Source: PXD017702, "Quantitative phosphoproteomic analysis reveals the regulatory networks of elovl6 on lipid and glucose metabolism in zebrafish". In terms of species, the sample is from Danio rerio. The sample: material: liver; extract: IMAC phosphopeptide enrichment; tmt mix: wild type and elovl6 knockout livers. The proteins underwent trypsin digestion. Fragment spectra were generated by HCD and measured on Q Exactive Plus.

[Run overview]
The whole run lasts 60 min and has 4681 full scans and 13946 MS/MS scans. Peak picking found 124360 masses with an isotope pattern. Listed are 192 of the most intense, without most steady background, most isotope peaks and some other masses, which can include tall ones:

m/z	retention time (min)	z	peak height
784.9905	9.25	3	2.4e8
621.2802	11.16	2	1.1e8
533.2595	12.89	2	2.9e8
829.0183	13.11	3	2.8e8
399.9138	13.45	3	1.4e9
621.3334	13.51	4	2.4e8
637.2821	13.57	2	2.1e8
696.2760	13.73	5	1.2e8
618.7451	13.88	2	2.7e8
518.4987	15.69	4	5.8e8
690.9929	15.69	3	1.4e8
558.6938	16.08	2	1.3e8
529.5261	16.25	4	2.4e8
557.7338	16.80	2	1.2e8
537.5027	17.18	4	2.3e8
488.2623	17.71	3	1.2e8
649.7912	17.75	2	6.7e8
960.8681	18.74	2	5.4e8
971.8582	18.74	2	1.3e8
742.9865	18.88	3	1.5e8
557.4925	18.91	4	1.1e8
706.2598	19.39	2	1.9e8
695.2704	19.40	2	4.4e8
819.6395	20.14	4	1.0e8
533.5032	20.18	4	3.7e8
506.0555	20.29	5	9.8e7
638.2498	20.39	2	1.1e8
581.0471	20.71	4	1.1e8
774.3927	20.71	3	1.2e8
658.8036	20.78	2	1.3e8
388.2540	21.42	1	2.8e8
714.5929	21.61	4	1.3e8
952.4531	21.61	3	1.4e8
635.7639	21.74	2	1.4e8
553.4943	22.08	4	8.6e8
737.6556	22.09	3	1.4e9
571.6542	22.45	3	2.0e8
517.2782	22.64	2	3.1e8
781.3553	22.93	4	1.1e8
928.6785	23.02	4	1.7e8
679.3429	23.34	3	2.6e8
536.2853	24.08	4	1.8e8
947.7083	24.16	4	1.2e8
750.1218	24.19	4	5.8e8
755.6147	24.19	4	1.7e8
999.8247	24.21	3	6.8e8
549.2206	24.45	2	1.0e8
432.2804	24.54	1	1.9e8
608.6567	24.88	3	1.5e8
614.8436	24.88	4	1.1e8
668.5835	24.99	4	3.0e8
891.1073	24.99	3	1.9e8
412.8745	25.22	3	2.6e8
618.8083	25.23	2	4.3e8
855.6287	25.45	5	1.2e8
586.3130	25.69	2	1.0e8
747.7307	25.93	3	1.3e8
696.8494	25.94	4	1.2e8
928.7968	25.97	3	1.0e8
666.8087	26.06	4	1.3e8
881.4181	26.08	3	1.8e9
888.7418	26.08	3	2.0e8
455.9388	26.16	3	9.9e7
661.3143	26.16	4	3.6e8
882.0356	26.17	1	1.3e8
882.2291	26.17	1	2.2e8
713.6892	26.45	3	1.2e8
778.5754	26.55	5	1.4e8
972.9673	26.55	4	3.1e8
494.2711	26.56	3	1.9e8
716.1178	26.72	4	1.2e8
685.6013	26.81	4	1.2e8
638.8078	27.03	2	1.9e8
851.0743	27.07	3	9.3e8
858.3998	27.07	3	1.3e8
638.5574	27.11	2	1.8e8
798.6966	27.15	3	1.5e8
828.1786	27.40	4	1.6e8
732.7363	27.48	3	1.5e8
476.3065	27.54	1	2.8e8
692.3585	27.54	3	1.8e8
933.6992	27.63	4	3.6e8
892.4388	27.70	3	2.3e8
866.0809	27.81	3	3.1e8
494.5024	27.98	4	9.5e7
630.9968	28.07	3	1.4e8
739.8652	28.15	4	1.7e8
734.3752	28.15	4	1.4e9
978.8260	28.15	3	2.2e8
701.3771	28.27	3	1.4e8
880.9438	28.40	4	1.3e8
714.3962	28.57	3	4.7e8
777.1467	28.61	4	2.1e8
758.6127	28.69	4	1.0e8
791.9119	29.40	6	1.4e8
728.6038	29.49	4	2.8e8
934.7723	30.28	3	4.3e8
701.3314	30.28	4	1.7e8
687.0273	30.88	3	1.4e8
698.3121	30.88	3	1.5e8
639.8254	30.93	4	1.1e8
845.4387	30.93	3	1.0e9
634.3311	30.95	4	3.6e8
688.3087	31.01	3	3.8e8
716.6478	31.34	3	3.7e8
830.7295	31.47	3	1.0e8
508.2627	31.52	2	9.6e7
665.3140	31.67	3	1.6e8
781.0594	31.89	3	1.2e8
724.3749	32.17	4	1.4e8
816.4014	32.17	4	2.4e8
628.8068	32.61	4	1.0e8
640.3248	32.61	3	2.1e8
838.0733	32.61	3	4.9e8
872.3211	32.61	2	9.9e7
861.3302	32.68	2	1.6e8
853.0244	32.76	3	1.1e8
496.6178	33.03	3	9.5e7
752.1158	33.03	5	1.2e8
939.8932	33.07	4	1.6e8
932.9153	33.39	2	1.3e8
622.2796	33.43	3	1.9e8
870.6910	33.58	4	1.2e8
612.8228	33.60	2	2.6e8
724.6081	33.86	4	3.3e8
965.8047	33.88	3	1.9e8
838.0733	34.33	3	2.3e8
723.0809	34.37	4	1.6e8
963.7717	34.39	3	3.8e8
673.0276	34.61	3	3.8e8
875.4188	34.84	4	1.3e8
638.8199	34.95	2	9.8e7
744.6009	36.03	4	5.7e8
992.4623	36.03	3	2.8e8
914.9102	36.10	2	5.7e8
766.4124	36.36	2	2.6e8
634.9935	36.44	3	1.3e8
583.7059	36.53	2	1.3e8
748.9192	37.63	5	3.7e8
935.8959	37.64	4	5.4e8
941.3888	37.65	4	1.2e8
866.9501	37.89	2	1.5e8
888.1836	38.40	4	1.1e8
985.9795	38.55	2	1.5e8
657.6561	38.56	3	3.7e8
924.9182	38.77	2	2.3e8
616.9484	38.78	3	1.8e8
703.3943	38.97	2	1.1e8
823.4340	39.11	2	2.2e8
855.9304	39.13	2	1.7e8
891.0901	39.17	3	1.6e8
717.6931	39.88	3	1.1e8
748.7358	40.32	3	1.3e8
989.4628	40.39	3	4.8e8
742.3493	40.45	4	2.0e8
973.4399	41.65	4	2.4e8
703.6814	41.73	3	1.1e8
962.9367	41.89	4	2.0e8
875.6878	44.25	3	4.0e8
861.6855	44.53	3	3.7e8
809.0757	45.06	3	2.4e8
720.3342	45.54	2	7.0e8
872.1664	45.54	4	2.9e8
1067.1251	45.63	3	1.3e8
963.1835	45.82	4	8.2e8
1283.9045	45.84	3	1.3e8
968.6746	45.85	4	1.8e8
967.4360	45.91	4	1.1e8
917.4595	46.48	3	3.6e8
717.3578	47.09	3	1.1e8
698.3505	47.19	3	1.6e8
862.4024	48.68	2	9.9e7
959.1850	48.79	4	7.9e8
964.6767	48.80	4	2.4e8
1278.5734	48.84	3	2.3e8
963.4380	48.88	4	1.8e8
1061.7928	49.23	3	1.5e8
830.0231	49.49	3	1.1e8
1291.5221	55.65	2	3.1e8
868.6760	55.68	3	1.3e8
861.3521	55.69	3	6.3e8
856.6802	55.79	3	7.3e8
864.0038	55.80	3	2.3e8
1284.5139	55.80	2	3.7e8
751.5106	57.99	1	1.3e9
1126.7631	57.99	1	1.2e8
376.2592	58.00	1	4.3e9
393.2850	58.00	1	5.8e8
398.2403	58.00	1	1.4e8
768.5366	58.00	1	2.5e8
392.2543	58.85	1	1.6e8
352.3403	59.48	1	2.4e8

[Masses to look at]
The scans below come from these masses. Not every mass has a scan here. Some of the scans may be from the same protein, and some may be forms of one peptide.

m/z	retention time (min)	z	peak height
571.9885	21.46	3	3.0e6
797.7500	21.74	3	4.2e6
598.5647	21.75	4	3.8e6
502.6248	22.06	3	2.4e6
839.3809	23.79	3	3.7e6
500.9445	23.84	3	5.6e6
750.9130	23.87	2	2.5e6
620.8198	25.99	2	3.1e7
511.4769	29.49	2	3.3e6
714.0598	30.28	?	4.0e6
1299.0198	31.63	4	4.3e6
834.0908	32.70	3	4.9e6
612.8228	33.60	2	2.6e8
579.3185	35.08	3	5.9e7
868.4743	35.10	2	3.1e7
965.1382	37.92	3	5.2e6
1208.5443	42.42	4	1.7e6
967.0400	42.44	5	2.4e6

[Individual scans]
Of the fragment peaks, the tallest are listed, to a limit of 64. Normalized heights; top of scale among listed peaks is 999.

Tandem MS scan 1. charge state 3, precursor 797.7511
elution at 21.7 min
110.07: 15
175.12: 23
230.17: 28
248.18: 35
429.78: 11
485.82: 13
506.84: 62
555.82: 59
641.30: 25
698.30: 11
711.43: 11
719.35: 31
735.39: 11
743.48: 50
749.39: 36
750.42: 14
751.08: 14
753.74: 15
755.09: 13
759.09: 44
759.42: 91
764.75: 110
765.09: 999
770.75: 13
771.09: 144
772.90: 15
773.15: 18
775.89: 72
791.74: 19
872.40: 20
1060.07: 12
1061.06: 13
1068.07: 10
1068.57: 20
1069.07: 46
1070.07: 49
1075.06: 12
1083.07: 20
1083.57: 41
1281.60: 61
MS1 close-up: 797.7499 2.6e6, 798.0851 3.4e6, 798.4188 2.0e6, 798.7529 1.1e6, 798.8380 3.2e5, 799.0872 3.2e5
Best match: [+229.1629]-SK[+229.1629]S[+79.9663]IRPPQSPPQNC[+57.0215]TR
Confidence: possible
Not ruled out: [+229.1629]-S[+79.9663]K[+229.1629]SIRPPQSPPQNC[+57.0215]TR, unlikely
From: small monomeric GTPase (rab40c, Q1RLP4)
Annotated peaks under the best match: y1 (175.12), intact tag (230.17), b5-H3PO4^2 (506.84), b5^2 (555.82), y11^2 (641.30), b9-H3PO4^2 (711.43), y12^2 (719.35), b3-H3PO4 (743.48), precursor-H3PO4^3 (765.09), y13^2 (775.89), precursor-H2O^3 (791.74), y7 (872.40), b15-H3PO4^2 (1060.07), y11 (1281.60)

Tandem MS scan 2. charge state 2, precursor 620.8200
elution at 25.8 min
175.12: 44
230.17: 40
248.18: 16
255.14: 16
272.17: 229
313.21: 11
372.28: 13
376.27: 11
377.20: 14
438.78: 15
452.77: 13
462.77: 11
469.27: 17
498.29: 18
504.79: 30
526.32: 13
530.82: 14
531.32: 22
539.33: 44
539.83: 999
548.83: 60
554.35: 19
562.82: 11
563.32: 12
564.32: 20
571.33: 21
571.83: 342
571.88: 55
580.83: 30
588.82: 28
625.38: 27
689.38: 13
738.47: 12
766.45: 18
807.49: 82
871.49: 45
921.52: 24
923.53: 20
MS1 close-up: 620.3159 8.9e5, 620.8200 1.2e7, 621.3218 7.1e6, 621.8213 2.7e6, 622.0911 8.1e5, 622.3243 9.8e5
Best match: [+229.1629]-M[+15.9949]LQAIS[+79.9663]PR
Confidence: confident
From: choline-phosphate cytidylyltransferase (pcyt1aa, A0A8M9Q8R8)
Annotated peaks: y1 (175.12), intact tag (230.17), y2-NH3 (255.14), y2 (272.17), b1 (377.20), b3-CH4SO (554.35), precursor-H3PO4^2 (571.83), precursor-CH4SO^2 (588.82), b4-CH4SO (625.38), b4 (689.38), b5-CH4SO (738.47), y7-H3PO4 (766.45), b6-H3PO4 (871.49)

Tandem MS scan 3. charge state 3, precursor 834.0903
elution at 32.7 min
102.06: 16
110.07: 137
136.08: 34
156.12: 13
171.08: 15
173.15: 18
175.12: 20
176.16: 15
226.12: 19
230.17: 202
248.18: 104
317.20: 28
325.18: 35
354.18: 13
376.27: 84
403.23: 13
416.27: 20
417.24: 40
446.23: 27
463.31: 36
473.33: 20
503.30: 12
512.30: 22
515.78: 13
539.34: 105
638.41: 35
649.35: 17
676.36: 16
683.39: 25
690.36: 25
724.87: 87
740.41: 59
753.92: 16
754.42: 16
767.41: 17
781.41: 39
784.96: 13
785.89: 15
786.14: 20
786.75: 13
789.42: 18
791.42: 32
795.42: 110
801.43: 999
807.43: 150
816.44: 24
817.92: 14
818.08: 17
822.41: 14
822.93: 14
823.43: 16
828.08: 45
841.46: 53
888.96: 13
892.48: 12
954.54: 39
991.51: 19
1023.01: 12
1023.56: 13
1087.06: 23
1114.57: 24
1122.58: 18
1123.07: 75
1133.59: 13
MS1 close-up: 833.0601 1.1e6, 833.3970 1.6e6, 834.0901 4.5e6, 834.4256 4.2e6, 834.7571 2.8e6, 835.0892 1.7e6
Best match: [+229.1629]-SVSSSRPFSSQS[+79.9663]LTGGYSK[+229.1629]
Confidence: probable
From: Keratin 97 (krt97, Q6DHU3) (or a close relative)
Annotated peaks: imm(Y) (136.08), intact tag (230.17), b1 (317.20), y1 (376.27), b2 (416.27), b6^2 (417.24), y2 (463.31), b3 (503.30), y4 (683.39), b11^2 (690.36), b12-H3PO4^2 (724.87), y5 (740.41), b13-H3PO4^2 (781.41), precursor-H3PO4^3 (801.43), b6-NH3 (816.44), precursor-H2O^3 (828.08), y6 (841.46), b16-H3PO4^2 (888.96), y7 (954.54), y8-H3PO4 (1023.56)

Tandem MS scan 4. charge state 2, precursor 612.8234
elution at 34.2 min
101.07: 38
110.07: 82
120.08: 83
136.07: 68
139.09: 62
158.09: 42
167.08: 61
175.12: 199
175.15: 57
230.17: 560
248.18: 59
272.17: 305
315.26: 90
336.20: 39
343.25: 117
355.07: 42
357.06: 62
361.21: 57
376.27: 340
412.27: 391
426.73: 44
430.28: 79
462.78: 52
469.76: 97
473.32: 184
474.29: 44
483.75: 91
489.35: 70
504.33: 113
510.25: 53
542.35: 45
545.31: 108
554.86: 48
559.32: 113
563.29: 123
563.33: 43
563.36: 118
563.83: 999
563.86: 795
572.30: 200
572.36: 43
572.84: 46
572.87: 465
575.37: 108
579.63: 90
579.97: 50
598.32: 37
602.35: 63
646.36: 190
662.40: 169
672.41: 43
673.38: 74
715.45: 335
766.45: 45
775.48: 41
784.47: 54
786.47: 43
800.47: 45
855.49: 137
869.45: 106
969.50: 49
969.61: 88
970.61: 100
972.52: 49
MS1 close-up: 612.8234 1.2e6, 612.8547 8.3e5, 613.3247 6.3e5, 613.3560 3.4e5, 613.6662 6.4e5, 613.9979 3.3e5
Relative to scan 2, this peptide measures about 15.99 Da lighter. The peaks in common include that scan's y1 and y2. Shifted by that mass: that scan's b1 to 361.21, b4 to 673.38.
Best match: [+229.1629]-MLQAIS[+79.9663]PR
Confidence: confident
From: choline-phosphate cytidylyltransferase (pcyt1aa, A0A8M9Q8R8)
Annotated peaks: imm(Q) (101.07), y1-NH3 (158.09), y1 (175.12), intact tag (230.17), y2 (272.17), b1 (361.21), b2 (474.29), precursor-H3PO4^2 (563.83), b3 (602.35), b4 (673.38), y7-H3PO4 (766.45), b5 (786.47), b6-H3PO4 (855.49)

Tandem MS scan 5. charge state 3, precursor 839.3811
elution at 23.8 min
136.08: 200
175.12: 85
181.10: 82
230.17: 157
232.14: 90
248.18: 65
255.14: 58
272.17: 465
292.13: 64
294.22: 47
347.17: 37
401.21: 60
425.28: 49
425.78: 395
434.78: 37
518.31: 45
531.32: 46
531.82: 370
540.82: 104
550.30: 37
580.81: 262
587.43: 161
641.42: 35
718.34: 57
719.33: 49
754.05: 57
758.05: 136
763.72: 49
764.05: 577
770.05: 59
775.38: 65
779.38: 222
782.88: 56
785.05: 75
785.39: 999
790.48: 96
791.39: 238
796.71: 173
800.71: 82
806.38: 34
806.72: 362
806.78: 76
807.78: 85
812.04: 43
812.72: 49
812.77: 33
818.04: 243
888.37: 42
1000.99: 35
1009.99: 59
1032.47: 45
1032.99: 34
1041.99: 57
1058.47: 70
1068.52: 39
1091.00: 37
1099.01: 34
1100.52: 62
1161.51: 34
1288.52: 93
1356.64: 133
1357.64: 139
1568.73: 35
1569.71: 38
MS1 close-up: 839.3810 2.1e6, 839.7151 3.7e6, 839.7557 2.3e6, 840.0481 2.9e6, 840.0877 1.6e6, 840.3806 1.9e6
Best match: [+229.1629]-M[+15.9949]AYM[+15.9949]K[+229.1629]PSGSSASS[+79.9663]MEEPR
Confidence: unlikely
Not ruled out: [+229.1629]-M[+15.9949]AYM[+15.9949]K[+229.1629]PSGSSAS[+79.9663]SMEEPR, unlikely; [+229.1629]-M[+15.9949]AYM[+15.9949]K[+229.1629]PSGSS[+79.9663]ASSMEEPR, unlikely
From: Vigilin (hdlbpa, A0A8M2BDG6), if the peptide is right
Annotated peaks under the best match: imm(Y) (136.08), y1 (175.12), intact tag (230.17), y2-NH3 (255.14), y2 (272.17), y3 (401.21), precursor-H3PO4^3 (806.72), precursor-CH4SO^3 (818.04), y8-H3PO4 (888.37), b15^2 (1058.47)

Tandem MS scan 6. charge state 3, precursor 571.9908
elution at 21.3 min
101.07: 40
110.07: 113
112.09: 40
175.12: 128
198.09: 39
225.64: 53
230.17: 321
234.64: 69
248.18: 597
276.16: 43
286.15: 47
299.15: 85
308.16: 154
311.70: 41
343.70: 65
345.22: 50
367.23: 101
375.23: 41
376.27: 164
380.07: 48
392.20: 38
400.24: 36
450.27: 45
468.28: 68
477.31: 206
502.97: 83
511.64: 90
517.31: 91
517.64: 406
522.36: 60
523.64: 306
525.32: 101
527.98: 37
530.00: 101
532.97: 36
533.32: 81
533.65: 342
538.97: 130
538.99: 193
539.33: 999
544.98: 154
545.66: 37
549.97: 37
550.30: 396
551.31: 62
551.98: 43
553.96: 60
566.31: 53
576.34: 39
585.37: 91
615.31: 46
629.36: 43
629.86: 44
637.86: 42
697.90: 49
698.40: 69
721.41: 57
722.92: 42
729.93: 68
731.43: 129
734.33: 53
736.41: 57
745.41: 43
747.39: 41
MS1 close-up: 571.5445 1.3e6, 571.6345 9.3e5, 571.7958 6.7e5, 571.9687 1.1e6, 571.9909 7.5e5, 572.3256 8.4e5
Best match: no reliable match

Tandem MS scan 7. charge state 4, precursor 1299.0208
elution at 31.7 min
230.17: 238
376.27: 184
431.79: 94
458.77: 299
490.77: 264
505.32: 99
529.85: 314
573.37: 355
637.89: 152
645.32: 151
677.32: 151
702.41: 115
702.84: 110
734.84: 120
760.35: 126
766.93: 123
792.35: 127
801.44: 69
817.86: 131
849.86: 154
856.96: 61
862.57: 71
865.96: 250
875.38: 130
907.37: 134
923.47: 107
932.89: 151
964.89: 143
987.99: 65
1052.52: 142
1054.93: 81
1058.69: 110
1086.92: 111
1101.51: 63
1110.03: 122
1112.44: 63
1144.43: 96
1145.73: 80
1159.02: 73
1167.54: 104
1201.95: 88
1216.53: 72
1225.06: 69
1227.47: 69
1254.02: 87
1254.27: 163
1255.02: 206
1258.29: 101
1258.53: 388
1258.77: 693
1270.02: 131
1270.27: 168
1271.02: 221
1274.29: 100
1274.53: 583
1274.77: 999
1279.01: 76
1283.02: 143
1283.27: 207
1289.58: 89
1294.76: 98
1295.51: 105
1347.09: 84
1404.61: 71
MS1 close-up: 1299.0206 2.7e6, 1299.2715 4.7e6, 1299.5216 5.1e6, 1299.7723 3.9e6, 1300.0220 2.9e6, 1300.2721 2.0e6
Best match: [+229.1629]-M[+15.9949]K[+229.1629]MDEEDDDDDDEDDDDEDDDEEDES[+79.9663]EEESPVK[+229.1629]EK[+229.1629]
Confidence: likely
Not ruled out: [+229.1629]-MK[+229.1629]M[+15.9949]DEEDDDDDDEDDDDEDDDEEDES[+79.9663]EEESPVK[+229.1629]EK[+229.1629], unlikely
From: Nucleophosmin (npm1a, E7FCU0)
Annotated peaks under the best match: intact tag (230.17), y1 (376.27), y3^2 (431.79), b4^2 (490.77), y2 (505.32), y5^2 (529.85), y6^2 (573.37), y7^2 (637.89), b7^2 (677.32), y8^2 (702.41), b8^2 (734.84), y9^2 (766.93), b9^2 (792.35), y10-H3PO4^2 (801.44), b10^2 (849.86), y3 (862.57), y11-H3PO4^2 (865.96), b11^2 (907.37), y12-H3PO4^2 (923.47), b12^2 (964.89), y13-H3PO4^2 (987.99), y14-H3PO4^2 (1052.52), y5 (1058.69), b14^2 (1086.92), y14^2 (1101.51), y15-H3PO4^2 (1110.03), b15^2 (1144.43), y6 (1145.73), y15^2 (1159.02), y16-H3PO4^2 (1167.54), b16^2 (1201.95), y16^2 (1216.53), y17-H3PO4^2 (1225.06), precursor-H3PO4^4 (1274.53), y7 (1274.77), precursor-CH4SO^4 (1283.02), precursor-CH4SO^4 M+1 (1283.27), y18-H3PO4^2 (1289.58), precursor-NH3^4 (1294.76), y19-H3PO4^2 (1347.09), y20-H3PO4^2 (1404.61)

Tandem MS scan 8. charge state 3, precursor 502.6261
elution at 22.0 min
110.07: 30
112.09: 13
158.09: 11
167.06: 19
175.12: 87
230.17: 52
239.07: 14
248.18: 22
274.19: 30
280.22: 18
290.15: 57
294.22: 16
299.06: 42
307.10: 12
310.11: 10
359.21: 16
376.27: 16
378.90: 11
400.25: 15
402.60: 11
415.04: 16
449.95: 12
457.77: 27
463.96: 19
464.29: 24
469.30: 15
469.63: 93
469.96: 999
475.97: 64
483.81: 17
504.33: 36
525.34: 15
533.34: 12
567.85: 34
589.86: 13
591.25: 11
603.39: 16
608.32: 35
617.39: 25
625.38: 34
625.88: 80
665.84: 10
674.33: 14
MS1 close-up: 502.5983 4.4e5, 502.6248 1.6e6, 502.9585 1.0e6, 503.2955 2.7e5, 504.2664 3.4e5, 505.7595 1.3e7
Best match: [+229.1629]-ELHK[+229.1629]VS[+79.9663]VR
Confidence: likely
From: Vigilin (hdlbpa, A0A8M2BDG6), if the peptide is right
Annotated peaks: imm(H) (110.07), imm(R-NH3) (112.09), y1-NH3 (158.09), y1 (175.12), intact tag (230.17), y2 (274.19), b1 (359.21), precursor-H3PO4^3 (469.96), b4^2 (483.81), y7-H3PO4^2 (525.34), b5^2 (533.34), b6-H3PO4^2 (567.85), b7-H3PO4^2 (617.39)

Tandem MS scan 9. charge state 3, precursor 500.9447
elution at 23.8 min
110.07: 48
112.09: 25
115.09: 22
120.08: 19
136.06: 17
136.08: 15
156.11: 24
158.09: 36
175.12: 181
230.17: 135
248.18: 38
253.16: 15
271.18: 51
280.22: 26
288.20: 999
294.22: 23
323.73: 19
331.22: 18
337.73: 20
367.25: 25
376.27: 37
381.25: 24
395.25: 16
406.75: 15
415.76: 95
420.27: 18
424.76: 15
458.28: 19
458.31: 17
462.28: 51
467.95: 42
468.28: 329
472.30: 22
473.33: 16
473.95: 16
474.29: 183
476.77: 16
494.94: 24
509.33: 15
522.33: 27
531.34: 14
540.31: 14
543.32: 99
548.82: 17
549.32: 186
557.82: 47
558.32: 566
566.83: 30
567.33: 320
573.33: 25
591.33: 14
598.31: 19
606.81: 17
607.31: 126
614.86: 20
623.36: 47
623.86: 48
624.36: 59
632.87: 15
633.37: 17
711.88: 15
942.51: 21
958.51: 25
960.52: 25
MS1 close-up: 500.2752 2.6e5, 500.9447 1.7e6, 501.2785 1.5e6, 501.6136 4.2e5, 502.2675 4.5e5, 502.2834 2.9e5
Best match: [+229.1629]-K[+229.1629]SSS[+79.9663]LGDIR
Confidence: probable
Not ruled out: [+229.1629]-K[+229.1629]SS[+79.9663]SLGDIR, unlikely
From: Alsin isoform X5 (als2b, A0A8M3AT50)
Annotated peaks under the best match: imm(R-NH3) (112.09), y1-NH3 (158.09), y1 (175.12), intact tag (230.17), y2-NH3 (271.18), y2 (288.20), b1^2 (294.22), b2^2 (337.73), b3^2 (381.25), b4-H3PO4^2 (415.76), precursor-H3PO4^3 (468.28), b5-H3PO4^2 (472.30), precursor-H2O^3 (494.94), b7-H3PO4^2 (558.32), y5 (573.33), b7-H2O^2 (598.31), b7^2 (607.31)

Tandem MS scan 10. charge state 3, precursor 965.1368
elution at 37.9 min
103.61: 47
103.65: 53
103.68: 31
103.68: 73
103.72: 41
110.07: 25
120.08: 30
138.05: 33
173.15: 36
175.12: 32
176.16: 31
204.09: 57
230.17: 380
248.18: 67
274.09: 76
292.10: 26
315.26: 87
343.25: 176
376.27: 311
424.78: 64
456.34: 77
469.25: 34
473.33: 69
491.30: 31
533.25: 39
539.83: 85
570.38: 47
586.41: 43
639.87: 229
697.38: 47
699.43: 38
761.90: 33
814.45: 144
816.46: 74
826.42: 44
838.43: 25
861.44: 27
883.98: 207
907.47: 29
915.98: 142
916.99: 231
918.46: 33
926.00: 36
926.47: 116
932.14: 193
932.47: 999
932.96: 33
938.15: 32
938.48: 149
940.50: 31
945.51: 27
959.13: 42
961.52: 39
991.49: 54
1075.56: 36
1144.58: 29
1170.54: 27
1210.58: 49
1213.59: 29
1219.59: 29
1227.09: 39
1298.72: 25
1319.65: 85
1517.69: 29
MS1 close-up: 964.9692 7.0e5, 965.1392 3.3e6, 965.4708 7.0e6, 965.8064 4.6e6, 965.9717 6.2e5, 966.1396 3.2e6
Best match: [+229.1629]-ILNEDFNS[+79.9663]EEDAETEK[+229.1629]DK[+229.1629]
Confidence: confident
From: PC4 and SFRS1 interacting protein 1a isoform X1 (psip1a, A0AC58J1W8)
Annotated peaks: imm(F) (120.08), intact tag (230.17), a1 (315.26), b1 (343.25), y1 (376.27), y3^2 (424.78), b2 (456.34), y2 (491.30), y5^2 (539.83), b3 (570.38), y7^2 (639.87), y8^2 (697.38), b4 (699.43), y9^2 (761.90), b5 (814.45), y10^2 (826.42), precursor-H3PO4^3 (932.47), precursor-H2O^3 (959.13), b6 (961.52), y13-H3PO4^2 (991.49), b7 (1075.56), b8-H3PO4 (1144.58), y16-H3PO4^2 (1170.54), b17-H3PO4^2 (1210.58), y17-H3PO4^2 (1227.09), b11-H3PO4 (1517.69)

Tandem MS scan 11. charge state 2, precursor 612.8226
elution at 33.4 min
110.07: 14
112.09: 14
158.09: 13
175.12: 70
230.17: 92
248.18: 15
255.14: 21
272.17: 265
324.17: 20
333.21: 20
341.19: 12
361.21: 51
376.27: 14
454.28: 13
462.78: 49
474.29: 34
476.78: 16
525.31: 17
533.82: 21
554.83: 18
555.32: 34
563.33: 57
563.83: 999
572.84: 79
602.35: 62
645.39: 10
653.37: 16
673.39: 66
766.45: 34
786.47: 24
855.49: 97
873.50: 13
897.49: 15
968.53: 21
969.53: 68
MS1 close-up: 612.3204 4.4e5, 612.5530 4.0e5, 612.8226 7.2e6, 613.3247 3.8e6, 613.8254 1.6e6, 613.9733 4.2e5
Same precursor as scan 4. The peaks in common include that scan's b1, b2, b3, b4, b5, y1 and y2.
Best match: [+229.1629]-MLQAIS[+79.9663]PR
Confidence: confident
From: choline-phosphate cytidylyltransferase (pcyt1aa, A0A8M9Q8R8)
Annotated peaks: imm(R-NH3) (112.09), y1-NH3 (158.09), y1 (175.12), intact tag (230.17), y2-NH3 (255.14), y2 (272.17), a1 (333.21), y3-H3PO4 (341.19), b1 (361.21), y4-H3PO4 (454.28), b2 (474.29), y5-H3PO4 (525.31), precursor-H3PO4^2 (563.83), b3 (602.35), a4 (645.39), y6-H3PO4 (653.37), b4 (673.39), y7-H3PO4 (766.45), b5 (786.47), b6-H3PO4 (855.49)

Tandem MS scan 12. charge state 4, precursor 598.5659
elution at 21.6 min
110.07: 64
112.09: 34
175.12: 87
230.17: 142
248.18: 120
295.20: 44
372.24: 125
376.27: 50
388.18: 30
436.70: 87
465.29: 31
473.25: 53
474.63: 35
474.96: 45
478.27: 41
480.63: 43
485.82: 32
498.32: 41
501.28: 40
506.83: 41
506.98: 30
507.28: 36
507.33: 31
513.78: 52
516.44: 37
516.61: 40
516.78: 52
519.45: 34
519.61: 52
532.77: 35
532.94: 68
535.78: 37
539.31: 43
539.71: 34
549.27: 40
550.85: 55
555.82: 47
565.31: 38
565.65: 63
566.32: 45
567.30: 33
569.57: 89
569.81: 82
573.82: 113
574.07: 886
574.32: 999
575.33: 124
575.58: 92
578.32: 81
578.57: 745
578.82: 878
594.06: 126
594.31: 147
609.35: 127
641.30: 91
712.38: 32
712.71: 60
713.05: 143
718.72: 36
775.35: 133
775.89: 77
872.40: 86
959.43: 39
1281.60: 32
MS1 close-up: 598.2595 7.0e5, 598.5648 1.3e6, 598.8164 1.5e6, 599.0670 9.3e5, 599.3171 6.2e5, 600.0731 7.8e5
Best match: [+229.1629]-SK[+229.1629]S[+79.9663]IRPPQSPPQNC[+57.0215]TR
Confidence: possible
Not ruled out: [+229.1629]-S[+79.9663]K[+229.1629]SIRPPQSPPQNC[+57.0215]TR, unlikely
From: small monomeric GTPase (rab40c, Q1RLP4)
Annotated peaks under the best match: imm(R-NH3) (112.09), y1 (175.12), intact tag (230.17), b3-H3PO4^2 (372.24), y6^2 (388.18), y7^2 (436.70), b8^3 (478.27), b5-H3PO4^2 (506.83), b9^3 (507.28), b5^2 (555.82), precursor-H3PO4^4 (574.07), precursor-H3PO4^4 M+1 (574.32), precursor-H2O^4 (594.06), precursor-NH3^4 (594.31), y11^2 (641.30), y6 (775.35), y13^2 (775.89), y7 (872.40), y8 (959.43), y11 (1281.60)

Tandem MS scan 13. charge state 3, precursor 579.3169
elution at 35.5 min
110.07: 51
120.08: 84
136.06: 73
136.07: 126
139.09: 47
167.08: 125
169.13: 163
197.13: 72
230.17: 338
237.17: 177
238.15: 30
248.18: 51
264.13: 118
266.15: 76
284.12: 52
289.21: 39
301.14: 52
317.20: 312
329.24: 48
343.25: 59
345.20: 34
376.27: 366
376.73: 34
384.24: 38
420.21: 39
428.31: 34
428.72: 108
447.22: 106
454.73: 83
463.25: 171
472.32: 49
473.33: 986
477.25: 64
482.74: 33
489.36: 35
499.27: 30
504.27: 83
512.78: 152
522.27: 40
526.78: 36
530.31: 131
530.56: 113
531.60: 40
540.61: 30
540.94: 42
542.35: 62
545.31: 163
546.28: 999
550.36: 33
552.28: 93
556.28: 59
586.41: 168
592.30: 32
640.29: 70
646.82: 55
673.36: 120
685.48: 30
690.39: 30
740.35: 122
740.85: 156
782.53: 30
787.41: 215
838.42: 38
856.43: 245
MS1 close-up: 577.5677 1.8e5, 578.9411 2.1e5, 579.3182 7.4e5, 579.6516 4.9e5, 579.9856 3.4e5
Best match: [+229.1629]-ISDQNS[+79.9663]PVLPK[+229.1629]
Confidence: confident
From: Ubiquitin carboxyl-terminal hydrolase 24 (usp24, F1Q6K1)
Annotated peaks: intact tag (230.17), y2^2 (237.17), b1 (343.25), y1 (376.27), y2 (473.33), b3 (545.31), y3 (586.41), b4 (673.36), y4 (685.48), y5 (782.53), b5 (787.41), b6-H3PO4 (856.43)

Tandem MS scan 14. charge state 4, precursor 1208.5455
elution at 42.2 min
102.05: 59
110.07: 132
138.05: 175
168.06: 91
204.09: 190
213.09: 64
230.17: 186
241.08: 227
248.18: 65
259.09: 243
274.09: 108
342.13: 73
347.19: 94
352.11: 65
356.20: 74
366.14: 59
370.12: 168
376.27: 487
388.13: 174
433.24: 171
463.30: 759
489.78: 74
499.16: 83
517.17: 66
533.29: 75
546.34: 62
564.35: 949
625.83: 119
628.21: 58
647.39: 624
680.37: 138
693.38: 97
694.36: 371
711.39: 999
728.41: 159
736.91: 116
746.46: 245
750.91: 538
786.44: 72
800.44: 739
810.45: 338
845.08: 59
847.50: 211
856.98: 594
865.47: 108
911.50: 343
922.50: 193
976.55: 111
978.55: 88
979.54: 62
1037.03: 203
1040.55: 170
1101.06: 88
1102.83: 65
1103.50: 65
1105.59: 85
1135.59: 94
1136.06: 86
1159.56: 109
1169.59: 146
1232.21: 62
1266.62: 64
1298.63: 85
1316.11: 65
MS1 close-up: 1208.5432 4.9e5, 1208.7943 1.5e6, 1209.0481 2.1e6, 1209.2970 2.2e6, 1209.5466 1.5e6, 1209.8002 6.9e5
Best match: [+229.1629]-TGSGPVHISGQHLVIMGGDQS[+79.9663]FDEEEEEEEEEETVM[+15.9949]TSK[+229.1629]
Confidence: confident
From: Nucleophosmin (npm1a, E7FCU0)
Annotated peaks: imm(E) (102.05), imm(H) (110.07), intact tag (230.17), int. EE-H2O (241.08), int. EE (259.09), y4-H2O^2 (347.19), y4^2 (356.20), int. EEE-H2O (370.12), y1 (376.27), int. EEE (388.13), b7^2 (433.24), y2 (463.30), b8^2 (489.78), int. EEEE (517.17), b9^2 (533.29), y3-H2O (546.34), y3 (564.35), b11^2 (625.83), y4-CH4SO (647.39), y4-H2O (693.38), b12^2 (694.36), y4 (711.39), b6 (728.41), y5-CH4SO (746.46), b13^2 (750.91), b14^2 (800.44), y5 (810.45), y6-CH4SO (847.50), b15^2 (856.98), b7 (865.47), y6 (911.50), b16^2 (922.50), y7-CH4SO (976.55), b8 (978.55), b19^2 (1037.03), y7 (1040.55), b20^2 (1101.06), y8-CH4SO (1105.59), y8 (1169.59), b23-H3PO4^2 (1266.62), y9 (1298.63)

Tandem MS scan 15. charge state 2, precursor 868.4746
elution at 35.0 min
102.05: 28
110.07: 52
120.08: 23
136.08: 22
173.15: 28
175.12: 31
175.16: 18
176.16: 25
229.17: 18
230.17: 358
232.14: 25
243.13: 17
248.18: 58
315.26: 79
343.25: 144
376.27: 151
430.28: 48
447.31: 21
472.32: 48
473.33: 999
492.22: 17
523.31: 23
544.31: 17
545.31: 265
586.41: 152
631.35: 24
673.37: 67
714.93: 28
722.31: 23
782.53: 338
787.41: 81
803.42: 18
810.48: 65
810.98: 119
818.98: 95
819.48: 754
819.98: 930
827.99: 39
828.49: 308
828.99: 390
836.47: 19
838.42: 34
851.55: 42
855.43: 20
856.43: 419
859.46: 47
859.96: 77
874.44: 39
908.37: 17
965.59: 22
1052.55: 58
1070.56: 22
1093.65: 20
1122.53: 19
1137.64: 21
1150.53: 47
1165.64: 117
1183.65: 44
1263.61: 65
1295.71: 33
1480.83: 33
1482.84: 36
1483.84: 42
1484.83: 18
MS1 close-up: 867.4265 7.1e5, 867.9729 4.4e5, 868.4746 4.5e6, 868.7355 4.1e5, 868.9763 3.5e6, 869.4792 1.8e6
The same neutral mass as scan 13, in a different charge state and at about the same time. The peaks in common include that scan's b1, b3, b4, b5, y1, y2, y3 and y5.
Best match: [+229.1629]-ISDQNS[+79.9663]PVLPK[+229.1629]
Confidence: confident
From: Ubiquitin carboxyl-terminal hydrolase 24 (usp24, F1Q6K1)
Annotated peaks: intact tag (230.17), a1 (315.26), b1 (343.25), y1 (376.27), b2 (430.28), y2 (473.33), b3 (545.31), y3 (586.41), b4 (673.37), y5 (782.53), b5 (787.41), precursor-H3PO4^2 (819.48), precursor-H3PO4^2 M+1 (819.98), y6-H3PO4 (851.55), b6-H3PO4 (856.43), precursor-H2O^2 (859.46), precursor-NH3^2 (859.96), y7-H3PO4 (965.59), b8-H3PO4 (1052.55), y8-H3PO4 (1093.65), a8 (1122.53), b8 (1150.53), b9-H3PO4 (1165.64), b9 (1263.61), y10-H3PO4 (1295.71)

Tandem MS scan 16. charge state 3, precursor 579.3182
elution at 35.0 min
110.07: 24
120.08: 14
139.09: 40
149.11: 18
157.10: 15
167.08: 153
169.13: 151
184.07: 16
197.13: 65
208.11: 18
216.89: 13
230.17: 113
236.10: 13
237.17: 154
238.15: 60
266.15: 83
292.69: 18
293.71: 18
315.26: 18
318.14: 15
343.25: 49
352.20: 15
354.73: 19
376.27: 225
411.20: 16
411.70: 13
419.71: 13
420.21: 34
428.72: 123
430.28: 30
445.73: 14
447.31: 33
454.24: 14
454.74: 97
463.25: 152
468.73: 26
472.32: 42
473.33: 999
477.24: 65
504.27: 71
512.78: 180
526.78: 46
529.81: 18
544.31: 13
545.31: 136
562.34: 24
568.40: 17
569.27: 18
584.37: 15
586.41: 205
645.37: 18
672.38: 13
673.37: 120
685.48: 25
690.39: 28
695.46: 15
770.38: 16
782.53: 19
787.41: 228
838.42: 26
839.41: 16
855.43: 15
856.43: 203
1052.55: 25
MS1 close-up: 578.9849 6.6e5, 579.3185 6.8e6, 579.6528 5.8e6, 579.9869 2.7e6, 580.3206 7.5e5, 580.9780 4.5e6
The same neutral mass as scan 15, in a different charge state and at about the same time. Recurring here: scan 15's b2, b3, b4, b5, y1, y2, y3 and y5.
Best match: [+229.1629]-ISDQNS[+79.9663]PVLPK[+229.1629]
Confidence: confident
From: Ubiquitin carboxyl-terminal hydrolase 24 (usp24, F1Q6K1)
Annotated peaks: int. PV-CO (169.13), int. PV (197.13), intact tag (230.17), y2^2 (237.17), y3^2 (293.71), a1 (315.26), b1 (343.25), y1 (376.27), b2 (430.28), y2 (473.33), b3 (545.31), y3-H2O (568.40), y3 (586.41), a4 (645.37), b4 (673.37), y4 (685.48), b5-NH3 (770.38), y5 (782.53), b5 (787.41), b6-H3PO4 (856.43), b8-H3PO4 (1052.55)

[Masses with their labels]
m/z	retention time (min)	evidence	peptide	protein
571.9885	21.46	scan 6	unlabelled	-
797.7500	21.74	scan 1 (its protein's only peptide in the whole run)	[+229.1629]-SK[+229.1629]S[+79.9663]IRPPQSPPQNC[+57.0215]TR (site uncertain)	rab40c (rests on one peptide)
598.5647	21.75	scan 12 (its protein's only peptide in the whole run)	[+229.1629]-SK[+229.1629]S[+79.9663]IRPPQSPPQNC[+57.0215]TR (site uncertain)	rab40c (rests on one peptide)
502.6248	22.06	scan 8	[+229.1629]-ELHK[+229.1629]VS[+79.9663]VR (uncertain)	hdlbpa, if the peptide is right
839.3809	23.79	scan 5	[+229.1629]-M[+15.9949]AYM[+15.9949]K[+229.1629]PSGSSASS[+79.9663]MEEPR (only a guess)	hdlbpa, if the peptide is right
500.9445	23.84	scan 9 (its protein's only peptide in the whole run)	[+229.1629]-K[+229.1629]SSS[+79.9663]LGDIR (site uncertain)	als2b (rests on one peptide)
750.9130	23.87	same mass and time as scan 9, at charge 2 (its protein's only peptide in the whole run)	[+229.1629]-K[+229.1629]SSS[+79.9663]LGDIR (site uncertain)	als2b (rests on one peptide)
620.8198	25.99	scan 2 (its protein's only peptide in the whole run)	[+229.1629]-M[+15.9949]LQAIS[+79.9663]PR	pcyt1aa (rests on one peptide)
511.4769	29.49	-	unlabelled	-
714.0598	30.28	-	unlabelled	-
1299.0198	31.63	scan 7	[+229.1629]-M[+15.9949]K[+229.1629]MDEEDDDDDDEDDDDEDDDEEDES[+79.9663]EEESPVK[+229.1629]EK[+229.1629] (site uncertain)	npm1a
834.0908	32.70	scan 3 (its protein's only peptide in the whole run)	[+229.1629]-SVSSSRPFSSQS[+79.9663]LTGGYSK[+229.1629]	krt97 (or a close relative) (rests on one peptide)
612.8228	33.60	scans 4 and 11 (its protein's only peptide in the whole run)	[+229.1629]-MLQAIS[+79.9663]PR	pcyt1aa (rests on one peptide)
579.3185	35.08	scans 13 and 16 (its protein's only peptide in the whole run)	[+229.1629]-ISDQNS[+79.9663]PVLPK[+229.1629]	usp24 (rests on one peptide)
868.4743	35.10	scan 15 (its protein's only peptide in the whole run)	[+229.1629]-ISDQNS[+79.9663]PVLPK[+229.1629]	usp24 (rests on one peptide)
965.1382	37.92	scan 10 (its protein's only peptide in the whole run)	[+229.1629]-ILNEDFNS[+79.9663]EEDAETEK[+229.1629]DK[+229.1629]	psip1a (rests on one peptide)
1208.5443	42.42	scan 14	[+229.1629]-TGSGPVHISGQHLVIMGGDQS[+79.9663]FDEEEEEEEEEETVM[+15.9949]TSK[+229.1629]	npm1a
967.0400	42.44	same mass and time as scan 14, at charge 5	[+229.1629]-TGSGPVHISGQHLVIMGGDQS[+79.9663]FDEEEEEEEEEETVM[+15.9949]TSK[+229.1629]	npm1a

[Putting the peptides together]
- Scans 7 and 14: 2 peptides of Nucleophosmin (npm1a, E7FCU0). These scans cover residues 98-136 and 150-184 of its 279 residues.